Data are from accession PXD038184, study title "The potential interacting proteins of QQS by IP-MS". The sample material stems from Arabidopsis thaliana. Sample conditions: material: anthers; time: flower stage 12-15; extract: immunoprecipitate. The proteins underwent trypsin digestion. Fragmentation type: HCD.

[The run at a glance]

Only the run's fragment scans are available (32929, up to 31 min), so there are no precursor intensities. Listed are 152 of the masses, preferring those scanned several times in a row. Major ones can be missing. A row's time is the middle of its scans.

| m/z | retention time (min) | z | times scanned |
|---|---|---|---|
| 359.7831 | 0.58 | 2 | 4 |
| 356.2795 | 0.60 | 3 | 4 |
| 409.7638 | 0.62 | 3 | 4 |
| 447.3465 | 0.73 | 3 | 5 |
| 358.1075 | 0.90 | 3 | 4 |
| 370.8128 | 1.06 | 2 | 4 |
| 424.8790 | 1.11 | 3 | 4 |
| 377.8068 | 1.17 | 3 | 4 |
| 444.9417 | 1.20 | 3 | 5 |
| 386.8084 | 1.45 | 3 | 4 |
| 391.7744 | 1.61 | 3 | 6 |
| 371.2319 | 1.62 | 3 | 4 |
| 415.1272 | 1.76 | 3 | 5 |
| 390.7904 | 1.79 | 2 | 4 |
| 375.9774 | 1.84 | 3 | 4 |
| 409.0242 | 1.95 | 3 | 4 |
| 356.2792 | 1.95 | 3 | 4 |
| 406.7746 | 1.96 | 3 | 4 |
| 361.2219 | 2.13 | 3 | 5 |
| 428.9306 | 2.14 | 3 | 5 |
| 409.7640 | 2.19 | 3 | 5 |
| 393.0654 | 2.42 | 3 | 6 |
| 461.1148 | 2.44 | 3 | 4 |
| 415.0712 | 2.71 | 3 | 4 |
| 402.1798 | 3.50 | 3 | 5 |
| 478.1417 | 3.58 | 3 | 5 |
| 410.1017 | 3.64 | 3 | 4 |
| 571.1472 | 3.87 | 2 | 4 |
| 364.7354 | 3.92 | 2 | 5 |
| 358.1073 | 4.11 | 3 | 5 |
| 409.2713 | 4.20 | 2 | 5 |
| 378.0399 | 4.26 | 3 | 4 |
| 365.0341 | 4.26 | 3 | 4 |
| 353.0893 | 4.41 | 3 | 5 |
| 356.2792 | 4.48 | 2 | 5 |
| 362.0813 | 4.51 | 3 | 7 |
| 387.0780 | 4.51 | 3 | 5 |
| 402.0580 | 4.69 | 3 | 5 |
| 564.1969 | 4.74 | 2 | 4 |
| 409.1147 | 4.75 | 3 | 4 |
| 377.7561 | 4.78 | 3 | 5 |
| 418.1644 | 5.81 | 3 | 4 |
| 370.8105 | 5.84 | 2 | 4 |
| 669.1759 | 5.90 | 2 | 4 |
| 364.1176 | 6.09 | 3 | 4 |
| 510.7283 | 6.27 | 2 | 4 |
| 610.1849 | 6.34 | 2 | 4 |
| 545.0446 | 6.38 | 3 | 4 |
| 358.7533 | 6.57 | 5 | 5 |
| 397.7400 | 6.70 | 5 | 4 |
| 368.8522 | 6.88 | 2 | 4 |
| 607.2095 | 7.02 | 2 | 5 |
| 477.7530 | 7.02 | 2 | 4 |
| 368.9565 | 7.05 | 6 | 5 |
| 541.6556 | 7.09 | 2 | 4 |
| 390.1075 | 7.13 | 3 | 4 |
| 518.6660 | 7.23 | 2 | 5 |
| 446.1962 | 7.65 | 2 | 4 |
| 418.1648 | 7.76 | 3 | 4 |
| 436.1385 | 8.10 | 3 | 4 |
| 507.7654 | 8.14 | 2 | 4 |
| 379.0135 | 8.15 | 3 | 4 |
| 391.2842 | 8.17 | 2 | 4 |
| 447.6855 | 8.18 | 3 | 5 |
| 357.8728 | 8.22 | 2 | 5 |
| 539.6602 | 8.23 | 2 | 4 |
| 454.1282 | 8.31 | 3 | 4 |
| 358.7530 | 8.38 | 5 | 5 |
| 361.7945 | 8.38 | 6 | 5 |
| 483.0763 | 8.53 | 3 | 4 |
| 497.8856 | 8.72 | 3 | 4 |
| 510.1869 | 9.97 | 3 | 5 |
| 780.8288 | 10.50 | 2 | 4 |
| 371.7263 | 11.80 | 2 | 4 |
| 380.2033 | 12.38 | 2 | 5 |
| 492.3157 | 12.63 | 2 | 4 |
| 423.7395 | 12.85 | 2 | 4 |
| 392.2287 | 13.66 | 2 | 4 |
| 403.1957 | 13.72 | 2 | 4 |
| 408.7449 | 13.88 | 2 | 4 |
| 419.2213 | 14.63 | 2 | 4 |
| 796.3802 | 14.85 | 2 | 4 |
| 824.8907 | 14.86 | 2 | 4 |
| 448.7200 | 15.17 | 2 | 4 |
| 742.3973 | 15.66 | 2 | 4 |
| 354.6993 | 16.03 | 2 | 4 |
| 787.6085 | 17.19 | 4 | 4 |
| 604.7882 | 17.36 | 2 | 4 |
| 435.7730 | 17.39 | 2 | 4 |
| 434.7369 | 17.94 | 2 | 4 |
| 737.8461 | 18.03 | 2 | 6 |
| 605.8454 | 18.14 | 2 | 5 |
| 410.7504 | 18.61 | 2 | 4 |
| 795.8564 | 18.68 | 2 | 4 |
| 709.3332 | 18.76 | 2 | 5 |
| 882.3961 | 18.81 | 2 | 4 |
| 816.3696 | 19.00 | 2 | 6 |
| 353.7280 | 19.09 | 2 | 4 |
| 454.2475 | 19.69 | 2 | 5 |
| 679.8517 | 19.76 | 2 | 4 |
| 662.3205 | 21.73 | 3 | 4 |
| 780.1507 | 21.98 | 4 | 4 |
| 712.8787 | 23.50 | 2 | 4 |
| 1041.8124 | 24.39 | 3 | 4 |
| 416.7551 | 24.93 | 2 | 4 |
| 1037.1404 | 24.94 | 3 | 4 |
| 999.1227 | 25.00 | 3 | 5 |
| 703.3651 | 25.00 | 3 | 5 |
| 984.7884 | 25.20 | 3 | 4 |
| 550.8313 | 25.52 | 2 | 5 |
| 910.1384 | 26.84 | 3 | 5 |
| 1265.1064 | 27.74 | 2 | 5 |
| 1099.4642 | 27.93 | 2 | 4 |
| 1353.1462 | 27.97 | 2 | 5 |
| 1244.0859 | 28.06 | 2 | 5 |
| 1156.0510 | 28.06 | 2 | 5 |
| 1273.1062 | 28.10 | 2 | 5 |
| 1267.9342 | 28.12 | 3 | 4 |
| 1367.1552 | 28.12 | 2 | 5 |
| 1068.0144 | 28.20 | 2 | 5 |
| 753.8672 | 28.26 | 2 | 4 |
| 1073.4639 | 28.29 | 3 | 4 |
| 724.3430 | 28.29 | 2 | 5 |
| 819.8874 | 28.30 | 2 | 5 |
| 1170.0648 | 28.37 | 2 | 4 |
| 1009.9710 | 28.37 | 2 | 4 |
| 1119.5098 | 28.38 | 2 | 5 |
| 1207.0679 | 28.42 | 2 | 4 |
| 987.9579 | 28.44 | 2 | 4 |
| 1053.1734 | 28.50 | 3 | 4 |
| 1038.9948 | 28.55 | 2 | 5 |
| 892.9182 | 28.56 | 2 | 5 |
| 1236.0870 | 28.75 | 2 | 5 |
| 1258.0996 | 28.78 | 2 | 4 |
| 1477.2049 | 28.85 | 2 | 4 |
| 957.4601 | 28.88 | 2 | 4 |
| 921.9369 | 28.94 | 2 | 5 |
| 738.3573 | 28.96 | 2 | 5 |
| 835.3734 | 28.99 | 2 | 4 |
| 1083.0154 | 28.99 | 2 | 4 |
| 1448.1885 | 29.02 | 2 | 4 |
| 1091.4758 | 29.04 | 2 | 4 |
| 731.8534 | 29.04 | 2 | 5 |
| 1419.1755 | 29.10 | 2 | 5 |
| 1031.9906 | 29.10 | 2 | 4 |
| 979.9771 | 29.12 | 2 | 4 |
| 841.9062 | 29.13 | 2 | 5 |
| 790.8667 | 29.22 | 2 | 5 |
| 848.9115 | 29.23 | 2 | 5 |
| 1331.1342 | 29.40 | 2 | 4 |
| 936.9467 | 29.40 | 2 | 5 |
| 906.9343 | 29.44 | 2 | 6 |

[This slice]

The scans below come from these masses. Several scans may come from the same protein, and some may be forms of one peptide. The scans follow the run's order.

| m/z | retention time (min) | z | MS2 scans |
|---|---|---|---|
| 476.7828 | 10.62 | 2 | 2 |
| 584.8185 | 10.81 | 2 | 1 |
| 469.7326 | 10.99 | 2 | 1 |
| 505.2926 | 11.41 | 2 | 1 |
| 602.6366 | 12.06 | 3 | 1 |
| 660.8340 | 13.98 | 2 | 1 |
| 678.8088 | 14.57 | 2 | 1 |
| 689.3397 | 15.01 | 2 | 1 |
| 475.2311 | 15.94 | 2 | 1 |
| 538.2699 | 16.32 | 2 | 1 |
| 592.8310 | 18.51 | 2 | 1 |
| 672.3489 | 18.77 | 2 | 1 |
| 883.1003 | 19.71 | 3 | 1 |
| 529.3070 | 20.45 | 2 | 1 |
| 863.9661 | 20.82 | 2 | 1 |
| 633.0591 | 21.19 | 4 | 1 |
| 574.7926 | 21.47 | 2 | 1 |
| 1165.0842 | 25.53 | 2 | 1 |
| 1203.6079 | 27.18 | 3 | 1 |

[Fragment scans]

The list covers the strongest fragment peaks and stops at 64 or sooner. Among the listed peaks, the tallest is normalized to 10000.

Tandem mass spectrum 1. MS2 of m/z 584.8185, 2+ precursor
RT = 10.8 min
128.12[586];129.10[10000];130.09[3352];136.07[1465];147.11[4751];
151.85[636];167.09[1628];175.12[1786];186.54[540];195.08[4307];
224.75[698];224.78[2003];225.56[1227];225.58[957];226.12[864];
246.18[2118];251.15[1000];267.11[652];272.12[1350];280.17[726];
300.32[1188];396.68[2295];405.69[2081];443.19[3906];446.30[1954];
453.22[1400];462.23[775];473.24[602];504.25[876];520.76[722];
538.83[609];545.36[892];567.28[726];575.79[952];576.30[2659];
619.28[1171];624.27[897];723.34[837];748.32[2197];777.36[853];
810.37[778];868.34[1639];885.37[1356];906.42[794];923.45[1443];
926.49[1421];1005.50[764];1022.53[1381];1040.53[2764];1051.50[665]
Call: KNDEHVSLVK
Reliability: 99%
Protein: 14-3-3-like protein G-BOX factor 14 lambda (GRF6, P48349)
Peak identities:
129.10: y1-H2O
130.09: y1-NH3
147.11: y1
226.12: b2-NH3
246.18: y2
267.11: EH internal
396.68: b7-H2O 2+
405.69: b7 2+
446.30: y4
453.22: b8-H2O 2+
462.23: b8 2+
520.76: y9 2+
545.36: y5
576.30: p-NH3 2+
624.27: b5
723.34: b6
810.37: b7
906.42: b8-NH3
923.45: b8
926.49: y8
1005.50: b9-NH3
1022.53: b9
1040.53: y9

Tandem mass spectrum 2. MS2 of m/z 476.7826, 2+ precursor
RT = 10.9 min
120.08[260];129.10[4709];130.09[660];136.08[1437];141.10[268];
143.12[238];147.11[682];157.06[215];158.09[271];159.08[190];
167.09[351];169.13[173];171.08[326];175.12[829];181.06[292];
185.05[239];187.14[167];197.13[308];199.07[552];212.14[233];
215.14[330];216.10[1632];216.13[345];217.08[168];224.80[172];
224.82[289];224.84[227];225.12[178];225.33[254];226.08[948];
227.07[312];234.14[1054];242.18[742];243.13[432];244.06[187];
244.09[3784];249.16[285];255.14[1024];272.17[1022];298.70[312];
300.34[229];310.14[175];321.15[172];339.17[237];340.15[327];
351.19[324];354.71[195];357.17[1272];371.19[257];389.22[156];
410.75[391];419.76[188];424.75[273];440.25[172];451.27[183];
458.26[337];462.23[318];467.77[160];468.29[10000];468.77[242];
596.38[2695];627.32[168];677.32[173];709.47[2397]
Call: NELKPVPR
Reliability: 99%
Protein: DUF3700 domain-containing protein (At5g43830, A0A178U6D3)
Peak identities:
158.09: y1-NH3
169.13: PV-CO internal
175.12: y1
197.13: PV internal
215.14: EL-CO internal
216.10: a2
225.12: EL-H2O internal
226.08: b2-H2O
227.07: b2-NH3
242.18: LK internal
243.13: EL internal
244.09: b2
255.14: y2-NH3
272.17: y2
298.70: y5 2+
339.17: b3-H2O
340.15: b3-NH3
357.17: b3
410.75: y7-H2O 2+
419.76: y7 2+
451.27: y4-NH3
467.77: p-H2O 2+
468.29: y4
596.38: y5
709.47: y6

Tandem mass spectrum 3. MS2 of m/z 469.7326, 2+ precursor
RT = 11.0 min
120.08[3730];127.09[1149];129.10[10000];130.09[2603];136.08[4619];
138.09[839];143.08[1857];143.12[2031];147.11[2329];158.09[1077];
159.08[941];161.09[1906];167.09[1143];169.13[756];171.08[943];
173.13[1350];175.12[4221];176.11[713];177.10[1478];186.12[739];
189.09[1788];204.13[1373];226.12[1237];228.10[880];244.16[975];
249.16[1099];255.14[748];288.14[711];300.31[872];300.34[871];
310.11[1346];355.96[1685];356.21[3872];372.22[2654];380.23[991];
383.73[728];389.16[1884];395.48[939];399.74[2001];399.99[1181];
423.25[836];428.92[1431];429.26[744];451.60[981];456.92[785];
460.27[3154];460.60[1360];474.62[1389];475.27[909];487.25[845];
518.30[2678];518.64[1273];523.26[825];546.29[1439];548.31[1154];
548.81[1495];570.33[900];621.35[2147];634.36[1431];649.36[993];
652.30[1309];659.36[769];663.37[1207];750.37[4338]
Call: STGFSSPQK
Reliability: 90%
Protein: Branched-chain-amino-acid aminotransferase-like protein 2 (At5g27410, Q9ASR4)
Peak identities:
120.08: F immonium
129.10: y1-H2O
130.09: y1-NH3
147.11: y1
161.09: a2
171.08: b2-H2O
189.09: b2
228.10: b3-H2O
372.22: y3
546.29: y5
750.37: y7

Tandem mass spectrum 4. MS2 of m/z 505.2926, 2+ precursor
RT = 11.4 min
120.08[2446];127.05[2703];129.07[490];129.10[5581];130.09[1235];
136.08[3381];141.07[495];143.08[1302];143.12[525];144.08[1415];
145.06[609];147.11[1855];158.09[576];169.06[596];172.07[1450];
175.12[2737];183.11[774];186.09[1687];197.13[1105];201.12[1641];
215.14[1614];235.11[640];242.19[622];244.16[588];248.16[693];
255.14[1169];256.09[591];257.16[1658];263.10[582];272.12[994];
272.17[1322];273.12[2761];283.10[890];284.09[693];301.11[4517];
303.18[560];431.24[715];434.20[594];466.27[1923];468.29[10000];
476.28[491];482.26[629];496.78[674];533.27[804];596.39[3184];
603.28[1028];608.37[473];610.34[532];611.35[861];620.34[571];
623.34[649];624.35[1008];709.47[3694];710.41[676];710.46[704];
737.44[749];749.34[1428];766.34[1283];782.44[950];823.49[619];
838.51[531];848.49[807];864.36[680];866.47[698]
Compared with scan 2, the neutral mass is about 57.02 Da heavier. Shared peaks include that scan's y1, y2, y4, y5 and y6. Shifted by that mass: scan 2's b2 to 301.11.
Call: (cam)-NELKPVPR
Reliability: 85%
Protein: DUF3700 domain-containing protein (At5g43830, A0A178U6D3)
Peak identities:
144.08: a1
158.09: y1-NH3
172.07: b1
175.12: y1
255.14: y2-NH3
272.17: y2
273.12: a2
283.10: b2-H2O
284.09: b2-NH3
301.11: b2
468.29: y4
496.78: p-NH3 2+
596.39: y5
709.47: y6
838.51: y7

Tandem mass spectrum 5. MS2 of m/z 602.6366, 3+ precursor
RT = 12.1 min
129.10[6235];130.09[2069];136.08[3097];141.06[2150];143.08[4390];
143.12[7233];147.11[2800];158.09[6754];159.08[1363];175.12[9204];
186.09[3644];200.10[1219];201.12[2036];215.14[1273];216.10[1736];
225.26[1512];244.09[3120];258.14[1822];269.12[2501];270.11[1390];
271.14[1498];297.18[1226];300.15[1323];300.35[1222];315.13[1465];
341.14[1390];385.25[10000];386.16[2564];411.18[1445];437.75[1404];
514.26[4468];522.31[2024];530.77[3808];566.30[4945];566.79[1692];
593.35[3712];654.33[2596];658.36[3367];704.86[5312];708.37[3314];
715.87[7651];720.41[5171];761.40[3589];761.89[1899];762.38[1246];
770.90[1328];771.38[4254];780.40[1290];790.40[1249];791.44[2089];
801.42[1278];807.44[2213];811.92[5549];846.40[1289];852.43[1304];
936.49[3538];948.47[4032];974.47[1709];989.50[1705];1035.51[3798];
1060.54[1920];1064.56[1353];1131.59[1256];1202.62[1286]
Call: unidentified

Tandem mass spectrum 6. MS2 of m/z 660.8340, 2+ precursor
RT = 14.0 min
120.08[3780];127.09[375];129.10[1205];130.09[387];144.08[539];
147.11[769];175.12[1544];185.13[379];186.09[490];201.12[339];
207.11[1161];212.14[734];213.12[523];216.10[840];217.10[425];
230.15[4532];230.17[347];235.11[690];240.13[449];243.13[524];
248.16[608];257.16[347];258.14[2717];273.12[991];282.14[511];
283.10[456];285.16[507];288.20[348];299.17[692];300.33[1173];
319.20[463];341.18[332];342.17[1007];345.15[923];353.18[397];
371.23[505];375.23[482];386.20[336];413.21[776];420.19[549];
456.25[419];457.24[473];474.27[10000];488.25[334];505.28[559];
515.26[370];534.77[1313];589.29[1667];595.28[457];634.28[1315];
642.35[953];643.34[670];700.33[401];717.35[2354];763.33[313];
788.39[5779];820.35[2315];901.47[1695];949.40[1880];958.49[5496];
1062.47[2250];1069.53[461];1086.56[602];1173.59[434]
Call: FSQGLAQDPTTR
Reliability: 99%
Protein: Photosystem I P700 chlorophyll a apoprotein A2 (psaB, P56767)
Peak identities:
120.08: F immonium
175.12: y1
185.13: LA internal
186.09: QG internal
207.11: a2
216.10: SQ internal
217.10: b2-H2O
235.11: b2
273.12: SQG internal
299.17: QGL internal
345.15: b3-H2O
386.20: SQGL internal
420.19: b4
456.25: y4-H2O
457.24: y4-NH3
474.27: y4
515.26: b5-H2O
534.77: y10-H2O 2+
589.29: y5
700.33: y6-NH3
717.35: y6
788.39: y7
901.47: y8
958.49: y9
1069.53: y10-NH3
1086.56: y10
1173.59: y11

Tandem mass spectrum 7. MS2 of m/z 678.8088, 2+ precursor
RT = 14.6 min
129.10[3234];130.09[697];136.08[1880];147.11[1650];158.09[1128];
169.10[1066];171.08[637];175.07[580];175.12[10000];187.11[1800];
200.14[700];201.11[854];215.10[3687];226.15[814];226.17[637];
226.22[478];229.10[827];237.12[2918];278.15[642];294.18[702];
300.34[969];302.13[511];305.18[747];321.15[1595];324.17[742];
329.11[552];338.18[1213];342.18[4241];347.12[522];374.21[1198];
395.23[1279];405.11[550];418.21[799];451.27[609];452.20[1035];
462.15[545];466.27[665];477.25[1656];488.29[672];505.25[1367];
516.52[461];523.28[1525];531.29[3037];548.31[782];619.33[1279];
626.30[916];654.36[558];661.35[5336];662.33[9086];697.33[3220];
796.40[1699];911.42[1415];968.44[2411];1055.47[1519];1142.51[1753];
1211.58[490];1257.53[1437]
Call: VDSSGDVC(pam)GATFK
Reliability: 75%
Protein: DUF3700 domain-containing protein (At5g43830, A0A178U6D3), if the peptide is right
Peak identities:
129.10: y1-H2O
130.09: y1-NH3
147.11: y1
187.11: a2
215.10: b2
294.18: y2
302.13: b3
347.12: DSSG internal
395.23: y3
466.27: y4
523.28: y5
697.33: y6
796.40: y7
911.42: y8
968.44: y9
1055.47: y10
1142.51: y11
1257.53: y12

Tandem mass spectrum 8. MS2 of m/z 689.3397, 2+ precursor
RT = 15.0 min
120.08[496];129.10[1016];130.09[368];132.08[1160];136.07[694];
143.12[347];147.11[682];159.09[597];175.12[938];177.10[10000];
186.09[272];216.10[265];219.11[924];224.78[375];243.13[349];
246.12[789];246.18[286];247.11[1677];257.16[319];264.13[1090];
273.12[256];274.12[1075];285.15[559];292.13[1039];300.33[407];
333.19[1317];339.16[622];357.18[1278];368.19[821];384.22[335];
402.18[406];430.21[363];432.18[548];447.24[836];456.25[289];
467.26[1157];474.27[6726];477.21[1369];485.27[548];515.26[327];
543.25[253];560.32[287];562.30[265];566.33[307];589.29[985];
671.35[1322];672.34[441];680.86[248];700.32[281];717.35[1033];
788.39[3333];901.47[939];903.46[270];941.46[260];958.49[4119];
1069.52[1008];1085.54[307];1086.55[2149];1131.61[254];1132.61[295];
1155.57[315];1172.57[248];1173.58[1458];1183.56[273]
Relative to scan 6, the neutral mass is about 57.01 Da heavier. The peaks in common include scan 6's y4, y5, y6, y7, y8, y9, y10 and y11. Shifted by that mass: that scan's b4 to 477.21.
Call: (cam)-FSQGLAQDPTTR
Reliability: 85%
Protein: Photosystem I P700 chlorophyll a apoprotein A2 (psaB, P56767)
Peak identities:
120.08: F immonium
175.12: y1
177.10: a1
186.09: QG internal
216.10: SQ internal
264.13: a2
273.12: SQG internal
274.12: b2-H2O
292.13: b2
402.18: b3-H2O
456.25: y4-H2O
474.27: y4
477.21: b4
589.29: y5
700.32: y6-NH3
717.35: y6
788.39: y7
901.47: y8
941.46: y9-NH3
958.49: y9
1069.52: y10-NH3
1086.55: y10
1155.57: y11-H2O
1173.58: y11

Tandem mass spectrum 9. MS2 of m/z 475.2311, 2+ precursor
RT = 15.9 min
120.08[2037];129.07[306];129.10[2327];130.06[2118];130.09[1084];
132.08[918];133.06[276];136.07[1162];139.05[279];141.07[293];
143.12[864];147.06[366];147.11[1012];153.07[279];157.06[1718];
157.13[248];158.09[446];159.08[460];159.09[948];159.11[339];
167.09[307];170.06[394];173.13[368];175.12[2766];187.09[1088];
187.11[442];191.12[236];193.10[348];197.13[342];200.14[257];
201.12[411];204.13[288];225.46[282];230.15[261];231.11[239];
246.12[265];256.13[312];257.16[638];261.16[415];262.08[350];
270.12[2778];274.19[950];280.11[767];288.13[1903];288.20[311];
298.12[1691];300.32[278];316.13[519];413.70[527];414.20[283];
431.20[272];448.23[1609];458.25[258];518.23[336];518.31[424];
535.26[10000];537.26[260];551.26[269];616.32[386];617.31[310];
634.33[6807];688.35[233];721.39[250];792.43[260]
Call: EWVSC(pam)VR
Reliability: 90%
Protein: Small ribosomal subunit protein RACK1y (RACK1B, Q9C4Z6) (or a close relative)
Peak identities:
158.09: y1-NH3
159.09: W immonium
159.11: VS-CO internal
175.12: y1
187.11: VS internal
257.16: y2-NH3
262.08: SC(pam) internal
274.19: y2
288.13: a2
298.12: b2-H2O
316.13: b2
431.20: y3-NH3
448.23: y3
518.23: y4-NH3
535.26: y4
616.32: y5-H2O
634.33: y5

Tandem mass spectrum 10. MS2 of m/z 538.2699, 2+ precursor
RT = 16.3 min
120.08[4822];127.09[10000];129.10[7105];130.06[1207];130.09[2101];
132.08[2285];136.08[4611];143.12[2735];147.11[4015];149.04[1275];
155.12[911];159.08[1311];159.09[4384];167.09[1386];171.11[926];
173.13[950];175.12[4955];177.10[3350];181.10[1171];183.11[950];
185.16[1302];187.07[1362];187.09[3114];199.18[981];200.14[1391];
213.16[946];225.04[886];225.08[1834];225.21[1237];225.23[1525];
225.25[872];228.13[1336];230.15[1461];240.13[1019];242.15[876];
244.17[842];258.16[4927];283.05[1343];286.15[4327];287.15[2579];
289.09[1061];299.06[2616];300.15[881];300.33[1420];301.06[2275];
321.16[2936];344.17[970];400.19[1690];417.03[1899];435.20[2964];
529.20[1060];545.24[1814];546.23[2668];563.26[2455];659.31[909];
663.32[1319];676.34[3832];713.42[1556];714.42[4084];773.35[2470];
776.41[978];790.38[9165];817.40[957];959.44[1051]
Call: VWNLQNC(pam)K
Reliability: 90%
Protein: Small ribosomal subunit protein RACK1y (RACK1B, Q9C4Z6) (or a close relative)
Peak identities:
129.10: y1-H2O
130.09: y1-NH3
147.11: y1
159.09: W immonium
258.16: a2
286.15: b2
321.16: y2
400.19: b3
435.20: y3
545.24: y4-H2O
546.23: y4-NH3
563.26: y4
659.31: y5-NH3
676.34: y5
773.35: y6-NH3
790.38: y6
959.44: y7-NH3

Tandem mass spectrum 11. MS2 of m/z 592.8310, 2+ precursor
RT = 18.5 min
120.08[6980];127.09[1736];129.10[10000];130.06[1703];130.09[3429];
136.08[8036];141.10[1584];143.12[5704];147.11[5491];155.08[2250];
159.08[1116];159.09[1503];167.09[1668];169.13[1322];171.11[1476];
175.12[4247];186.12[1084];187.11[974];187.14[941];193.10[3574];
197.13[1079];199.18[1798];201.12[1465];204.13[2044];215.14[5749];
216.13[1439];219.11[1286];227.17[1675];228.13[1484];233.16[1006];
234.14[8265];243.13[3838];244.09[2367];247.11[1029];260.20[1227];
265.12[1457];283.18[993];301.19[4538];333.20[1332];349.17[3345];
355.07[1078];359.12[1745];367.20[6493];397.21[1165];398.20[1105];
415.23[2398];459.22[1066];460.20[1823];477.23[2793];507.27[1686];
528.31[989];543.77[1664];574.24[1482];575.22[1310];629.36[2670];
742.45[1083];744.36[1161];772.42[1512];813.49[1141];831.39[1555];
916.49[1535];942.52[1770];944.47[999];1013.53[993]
Call: LEEALTINPGK
Reliability: 99%
Protein: Mitochondrial import receptor subunit TOM20-2 (TOM20-2, P82873)
Peak identities:
129.10: y1-H2O
130.09: y1-NH3
147.11: y1
186.12: y2-H2O
187.11: y2-NH3
204.13: y2
215.14: a2
243.13: b2
283.18: y3-H2O
301.19: y3
398.20: y4-NH3
415.23: y4
528.31: y5
629.36: y6
742.45: y7
942.52: y9

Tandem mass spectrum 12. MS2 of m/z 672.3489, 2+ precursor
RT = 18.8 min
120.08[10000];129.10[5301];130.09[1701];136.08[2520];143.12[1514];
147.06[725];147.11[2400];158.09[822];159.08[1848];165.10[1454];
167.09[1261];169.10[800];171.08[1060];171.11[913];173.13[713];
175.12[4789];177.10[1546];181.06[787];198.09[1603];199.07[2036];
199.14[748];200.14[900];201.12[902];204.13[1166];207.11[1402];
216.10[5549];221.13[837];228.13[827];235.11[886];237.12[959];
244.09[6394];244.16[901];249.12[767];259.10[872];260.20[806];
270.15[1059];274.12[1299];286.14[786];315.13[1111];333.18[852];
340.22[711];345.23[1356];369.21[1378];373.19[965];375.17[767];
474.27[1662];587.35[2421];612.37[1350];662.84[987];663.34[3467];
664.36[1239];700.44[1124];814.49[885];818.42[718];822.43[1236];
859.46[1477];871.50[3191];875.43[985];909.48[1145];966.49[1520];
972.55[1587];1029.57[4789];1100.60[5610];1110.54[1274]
Call: (cam)-GEAGTGNIIEAVR
Reliability: 45%
Alternatives: GE(cam)AGTGNIIEAVR 25%
These differ only in where the modification sits.
Protein: Pyridoxal 5'-phosphate synthase subunit PDX1.3 (PDX13, Q8L940), if the peptide is right
Peak identities (top candidate):
158.09: y1-NH3
175.12: y1
216.10: a2
244.09: b2
315.13: b3
345.23: y3
474.27: y4
587.35: y5
663.34: p-H2O 2+
700.44: y6
814.49: y7
871.50: y8
972.55: y9
1029.57: y10
1100.60: y11

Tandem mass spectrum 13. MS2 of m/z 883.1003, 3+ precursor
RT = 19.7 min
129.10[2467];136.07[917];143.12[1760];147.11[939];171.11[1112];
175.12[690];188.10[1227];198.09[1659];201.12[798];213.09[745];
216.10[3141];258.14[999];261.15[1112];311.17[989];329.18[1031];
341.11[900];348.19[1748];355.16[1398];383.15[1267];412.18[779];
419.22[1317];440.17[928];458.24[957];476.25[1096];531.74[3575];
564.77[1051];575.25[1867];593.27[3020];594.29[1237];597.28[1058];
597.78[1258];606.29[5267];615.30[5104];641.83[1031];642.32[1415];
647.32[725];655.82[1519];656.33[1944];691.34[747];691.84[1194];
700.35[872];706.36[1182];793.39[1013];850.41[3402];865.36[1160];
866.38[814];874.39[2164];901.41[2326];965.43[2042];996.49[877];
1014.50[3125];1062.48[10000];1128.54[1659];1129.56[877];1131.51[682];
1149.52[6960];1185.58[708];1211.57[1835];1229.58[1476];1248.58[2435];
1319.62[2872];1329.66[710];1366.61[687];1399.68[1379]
Call: NTLAGHSGYLNTVAVSPDGSLC(pam)ASGGK
Reliability: 90%
Protein: Small ribosomal subunit protein RACK1y (RACK1B, Q9C4Z6)
Peak identities:
129.10: y1-H2O
136.07: Y immonium
143.12: VA-CO internal
147.11: y1
171.11: VA internal
188.10: a2
198.09: b2-H2O
201.12: TV internal
213.09: PD internal
216.10: b2
258.14: AVS internal
261.15: y3
311.17: b3-H2O
329.18: b3
348.19: y4
419.22: y5
531.74: y11 2+
564.77: b11 2+
593.27: y6
606.29: b12-H2O 2+
615.30: b12 2+
655.82: b13-H2O 2+
656.33: b13-H2O 2+ iso1
691.34: b14-H2O 2+
691.84: b14-H2O 2+ iso1
700.35: b14 2+
706.36: y7
793.39: y8
850.41: y9
901.41: b9
965.43: y10
996.49: b10-H2O
1014.50: b10
1062.48: y11
1128.54: b11
1131.51: y12-H2O
1149.52: y12
1211.57: b12-H2O
1229.58: b12
1248.58: y13
1319.62: y14
1399.68: b14

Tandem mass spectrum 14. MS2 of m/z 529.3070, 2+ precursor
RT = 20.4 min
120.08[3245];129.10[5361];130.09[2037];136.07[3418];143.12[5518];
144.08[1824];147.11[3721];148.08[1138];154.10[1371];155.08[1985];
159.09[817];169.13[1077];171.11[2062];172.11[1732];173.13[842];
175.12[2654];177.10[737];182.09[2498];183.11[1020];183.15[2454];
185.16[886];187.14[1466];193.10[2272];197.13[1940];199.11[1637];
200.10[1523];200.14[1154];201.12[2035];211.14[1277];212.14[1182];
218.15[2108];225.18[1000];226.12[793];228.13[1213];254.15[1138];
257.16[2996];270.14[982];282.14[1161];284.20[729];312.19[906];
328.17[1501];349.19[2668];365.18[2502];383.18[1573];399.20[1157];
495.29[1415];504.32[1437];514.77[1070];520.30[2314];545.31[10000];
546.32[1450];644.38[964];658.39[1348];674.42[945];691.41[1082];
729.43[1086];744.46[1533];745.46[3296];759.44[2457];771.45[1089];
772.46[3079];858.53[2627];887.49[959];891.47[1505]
Call: QAVTIPVMAK
Reliability: 99%
Protein: Pyridoxal 5'-phosphate synthase subunit PDX1.3 (PDX13, Q8L940)
Peak identities:
129.10: y1-H2O
130.09: y1-NH3
147.11: y1
172.11: a2
182.09: b2-H2O
200.10: b2
200.14: y2-H2O
201.12: y2-NH3
218.15: y2
282.14: b3-NH3
312.19: TIP internal
328.17: PVM internal
349.19: y3
399.20: PVMA internal
495.29: b5-H2O
520.30: p-H2O 2+
545.31: y5
658.39: y6
691.41: b7-H2O
759.44: y7

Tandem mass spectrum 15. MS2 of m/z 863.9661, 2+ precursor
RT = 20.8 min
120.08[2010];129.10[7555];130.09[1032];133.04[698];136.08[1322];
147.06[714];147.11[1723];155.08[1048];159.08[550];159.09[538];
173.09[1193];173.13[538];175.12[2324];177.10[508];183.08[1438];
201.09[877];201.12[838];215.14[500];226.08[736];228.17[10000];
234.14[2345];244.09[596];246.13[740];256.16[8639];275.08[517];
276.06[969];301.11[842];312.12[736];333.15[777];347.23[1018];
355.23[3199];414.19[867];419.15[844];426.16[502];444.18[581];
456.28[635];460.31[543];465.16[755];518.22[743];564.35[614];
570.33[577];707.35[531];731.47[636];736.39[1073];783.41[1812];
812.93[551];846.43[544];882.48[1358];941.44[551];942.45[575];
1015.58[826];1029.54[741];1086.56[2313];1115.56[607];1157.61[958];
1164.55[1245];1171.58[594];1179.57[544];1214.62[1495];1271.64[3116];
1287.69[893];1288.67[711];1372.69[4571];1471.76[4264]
Call: (cam)-VVVTGGAGFVGSHLVDR
Reliability: 65%
Protein: UDP-glucuronic acid decarboxylase 4 (UXS4, Q8S8T4) (or a close relative), if the peptide is right
Peak identities:
120.08: F immonium
129.10: a1
159.08: TG internal
173.13: VT-CO internal
175.12: y1
201.12: VT internal
228.17: a2
256.16: b2
355.23: b3
456.28: b4
570.33: b6
736.39: y15 2+
783.41: y7
882.48: y8
1029.54: y9
1086.56: y10
1157.61: y11
1214.62: y12
1271.64: y13
1372.69: y14
1471.76: y15

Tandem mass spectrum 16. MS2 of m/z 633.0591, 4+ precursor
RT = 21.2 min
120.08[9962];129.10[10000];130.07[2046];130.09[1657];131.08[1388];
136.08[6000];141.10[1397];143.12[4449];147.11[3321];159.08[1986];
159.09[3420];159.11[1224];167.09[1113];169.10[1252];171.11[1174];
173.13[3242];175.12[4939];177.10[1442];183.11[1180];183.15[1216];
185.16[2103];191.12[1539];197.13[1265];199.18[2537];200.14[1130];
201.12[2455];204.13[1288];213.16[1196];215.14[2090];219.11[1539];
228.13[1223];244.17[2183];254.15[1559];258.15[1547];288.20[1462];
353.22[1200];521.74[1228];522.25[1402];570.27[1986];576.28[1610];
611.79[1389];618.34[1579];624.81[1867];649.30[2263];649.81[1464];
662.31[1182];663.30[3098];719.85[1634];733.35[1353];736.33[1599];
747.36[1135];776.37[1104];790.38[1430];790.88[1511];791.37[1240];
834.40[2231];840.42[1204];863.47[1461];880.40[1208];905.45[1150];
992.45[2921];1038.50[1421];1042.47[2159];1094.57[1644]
Call: TVQFHHEYPWIVSASDDQTIR
Reliability: 99%
Protein: Coatomer subunit alpha-1 (At1g62020, Q94A40)
Peak identities:
120.08: F immonium
136.08: Y immonium
159.09: W immonium
173.13: a2
175.12: y1
183.11: b2-H2O
201.12: b2
258.15: VSA internal
288.20: y2
521.74: b8 2+
570.27: b9 2+
663.30: b10 2+
719.85: b11 2+
733.35: b6-NH3
747.36: y6
834.40: y7
905.45: y8
992.45: y9
1042.47: b8

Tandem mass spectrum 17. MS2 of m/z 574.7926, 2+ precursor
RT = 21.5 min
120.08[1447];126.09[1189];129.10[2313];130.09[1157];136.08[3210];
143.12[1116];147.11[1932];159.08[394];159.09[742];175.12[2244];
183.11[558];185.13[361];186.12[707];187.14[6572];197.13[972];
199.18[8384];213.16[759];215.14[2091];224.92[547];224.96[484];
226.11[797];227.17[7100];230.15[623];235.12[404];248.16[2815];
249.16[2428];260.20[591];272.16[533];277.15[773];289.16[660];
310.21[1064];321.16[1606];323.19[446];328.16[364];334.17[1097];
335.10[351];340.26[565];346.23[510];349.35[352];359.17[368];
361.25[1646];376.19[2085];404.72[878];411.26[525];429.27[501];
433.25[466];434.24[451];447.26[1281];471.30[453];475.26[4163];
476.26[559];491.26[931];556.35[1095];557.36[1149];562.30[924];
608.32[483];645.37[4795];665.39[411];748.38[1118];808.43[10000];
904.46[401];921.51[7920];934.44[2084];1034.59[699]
Call: TLGEWAGLC(pam)K
Reliability: 90%
Protein: Small ribosomal subunit protein eS12z (RPS12A, Q9S9P1) (or a close relative)
Peak identities:
129.10: y1-H2O
130.09: y1-NH3
147.11: y1
159.09: W immonium
187.14: a2
197.13: b2-H2O
215.14: b2
272.16: b3
321.16: y2
434.24: y3
491.26: y4
562.30: y5
748.38: y6
934.44: y8

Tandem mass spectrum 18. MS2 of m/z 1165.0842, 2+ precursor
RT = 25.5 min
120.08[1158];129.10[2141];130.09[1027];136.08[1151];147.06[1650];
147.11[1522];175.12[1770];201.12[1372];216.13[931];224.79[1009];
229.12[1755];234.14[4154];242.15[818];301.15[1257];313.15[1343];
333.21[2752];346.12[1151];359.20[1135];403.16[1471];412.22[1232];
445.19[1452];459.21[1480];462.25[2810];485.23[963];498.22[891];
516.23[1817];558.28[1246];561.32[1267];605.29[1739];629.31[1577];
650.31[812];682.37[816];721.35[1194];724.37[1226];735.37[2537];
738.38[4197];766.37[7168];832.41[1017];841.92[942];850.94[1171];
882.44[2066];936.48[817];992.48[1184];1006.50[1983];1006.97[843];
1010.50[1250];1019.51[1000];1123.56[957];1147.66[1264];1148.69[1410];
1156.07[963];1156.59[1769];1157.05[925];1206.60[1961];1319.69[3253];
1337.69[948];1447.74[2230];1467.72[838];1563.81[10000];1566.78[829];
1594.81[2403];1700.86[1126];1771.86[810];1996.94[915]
Call: ISEEVAHPETLLQFC(cam)VEISK
Reliability: 90%
Protein: MLP-like protein 43 (MLP43, Q9SSK5)
Peak identities:
120.08: F immonium
129.10: y1-H2O
130.09: y1-NH3
147.11: y1
201.12: b2
216.13: y2-H2O
229.12: EV internal
234.14: y2
242.15: LQ internal
346.12: SEE internal
445.19: SEEV internal
459.21: b4
558.28: b5
629.31: b6
682.37: PETLLQ internal
724.37: b13 2+
735.37: y6
738.38: a7
766.37: b7
841.92: y14-H2O 2+
850.94: y14 2+
882.44: y7
992.48: b9
1010.50: y8
1123.56: y9
1156.07: p-H2O 2+
1156.59: p-NH3 2+
1206.60: b11
1319.69: b12
1337.69: y11
1447.74: b13
1563.81: y13
1594.81: b14
1700.86: y14

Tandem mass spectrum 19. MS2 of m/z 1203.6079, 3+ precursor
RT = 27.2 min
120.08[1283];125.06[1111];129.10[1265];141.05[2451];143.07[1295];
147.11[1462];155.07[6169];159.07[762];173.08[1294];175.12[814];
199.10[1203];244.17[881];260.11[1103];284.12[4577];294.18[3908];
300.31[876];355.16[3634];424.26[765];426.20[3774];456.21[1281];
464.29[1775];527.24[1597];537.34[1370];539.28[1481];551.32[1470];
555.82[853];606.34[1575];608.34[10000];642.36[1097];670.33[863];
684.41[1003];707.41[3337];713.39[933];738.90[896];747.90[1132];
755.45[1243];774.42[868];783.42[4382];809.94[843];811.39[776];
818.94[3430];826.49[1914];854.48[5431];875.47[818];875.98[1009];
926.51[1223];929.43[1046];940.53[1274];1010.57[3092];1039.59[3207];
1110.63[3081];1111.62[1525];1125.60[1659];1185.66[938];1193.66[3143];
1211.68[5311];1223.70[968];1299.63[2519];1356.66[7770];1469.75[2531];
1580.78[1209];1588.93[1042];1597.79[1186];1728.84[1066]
Call: LPVVQFAAGGVATPADAALMMQLGC(pam)DGVFVGSGIFK
Reliability: 90%
Protein: Pyridoxal 5'-phosphate synthase subunit PDX1.3 (PDX13, Q8L940)
Peak identities:
120.08: F immonium
129.10: y1-H2O
147.11: y1
260.11: MQ internal
284.12: PAD internal
294.18: y2
355.16: PADA internal
424.26: PVVQ internal
426.20: PADAA internal
464.29: y4
537.34: b5
539.28: PADAAL internal
551.32: y5
608.34: y6
642.36: PVVQFA internal
684.41: b6
707.41: y7
826.49: b8
854.48: y8
940.53: b10
1010.57: y10
1039.59: b11
1110.63: b12
1125.60: y11
1193.66: b13-H2O
1211.68: b13
1299.63: y12
1356.66: y13
1469.75: y14
1580.78: y15-NH3
1597.79: y15
1728.84: y16

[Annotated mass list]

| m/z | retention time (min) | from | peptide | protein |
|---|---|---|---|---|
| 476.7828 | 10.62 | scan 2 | NELKPVPR | DUF3700 domain-containing protein (A0A178U6D3) |
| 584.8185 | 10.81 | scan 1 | KNDEHVSLVK | GRF6 |
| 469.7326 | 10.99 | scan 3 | STGFSSPQK | At5g27410 |
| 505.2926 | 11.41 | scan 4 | (cam)-NELKPVPR | DUF3700 domain-containing protein (A0A178U6D3) |
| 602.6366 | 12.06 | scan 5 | unassigned | - |
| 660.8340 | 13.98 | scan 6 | FSQGLAQDPTTR | psaB |
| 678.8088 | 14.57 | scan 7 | VDSSGDVC(pam)GATFK (uncertain) | DUF3700 domain-containing protein (A0A178U6D3), if the peptide is right |
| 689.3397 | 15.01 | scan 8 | (cam)-FSQGLAQDPTTR | psaB |
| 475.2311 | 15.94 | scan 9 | EWVSC(pam)VR | RACK1B (or a close relative) |
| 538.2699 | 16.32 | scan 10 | VWNLQNC(pam)K | RACK1B (or a close relative) |
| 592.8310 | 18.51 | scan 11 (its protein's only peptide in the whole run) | LEEALTINPGK | TOM20-2 (rests on one peptide) |
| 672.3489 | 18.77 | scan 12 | (cam)-GEAGTGNIIEAVR (only a guess) | PDX13, if the peptide is right |
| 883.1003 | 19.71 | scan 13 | NTLAGHSGYLNTVAVSPDGSLC(pam)ASGGK | RACK1B |
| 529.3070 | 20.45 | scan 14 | QAVTIPVMAK | PDX13 |
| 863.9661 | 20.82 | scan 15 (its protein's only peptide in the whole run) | (cam)-VVVTGGAGFVGSHLVDR (uncertain) | UXS4 (or a close relative), if the peptide is right (rests on one peptide) |
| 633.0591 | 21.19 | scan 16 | TVQFHHEYPWIVSASDDQTIR | At1g62020 |
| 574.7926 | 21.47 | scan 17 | TLGEWAGLC(pam)K | RPS12A (or a close relative) |
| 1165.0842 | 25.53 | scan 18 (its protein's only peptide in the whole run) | ISEEVAHPETLLQFC(cam)VEISK | MLP43 (rests on one peptide) |
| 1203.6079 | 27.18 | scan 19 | LPVVQFAAGGVATPADAALMMQLGC(pam)DGVFVGSGIFK | PDX13 |

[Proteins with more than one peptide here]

- Scans 9, 10 and 13: 3 peptides of Small ribosomal subunit protein RACK1y (RACK1B, Q9C4Z6). These scans cover residues 150-156, 177-184 and 187-213 of its 326 residues. 2 of the peptides could also come from a close relative.
- Scans 14 and 19: 2 peptides of Pyridoxal 5'-phosphate synthase subunit PDX1.3 (PDX13, Q8L940). These scans cover residues 88-97 and 221-256 of its 309 residues. Scan 12 may belong here too.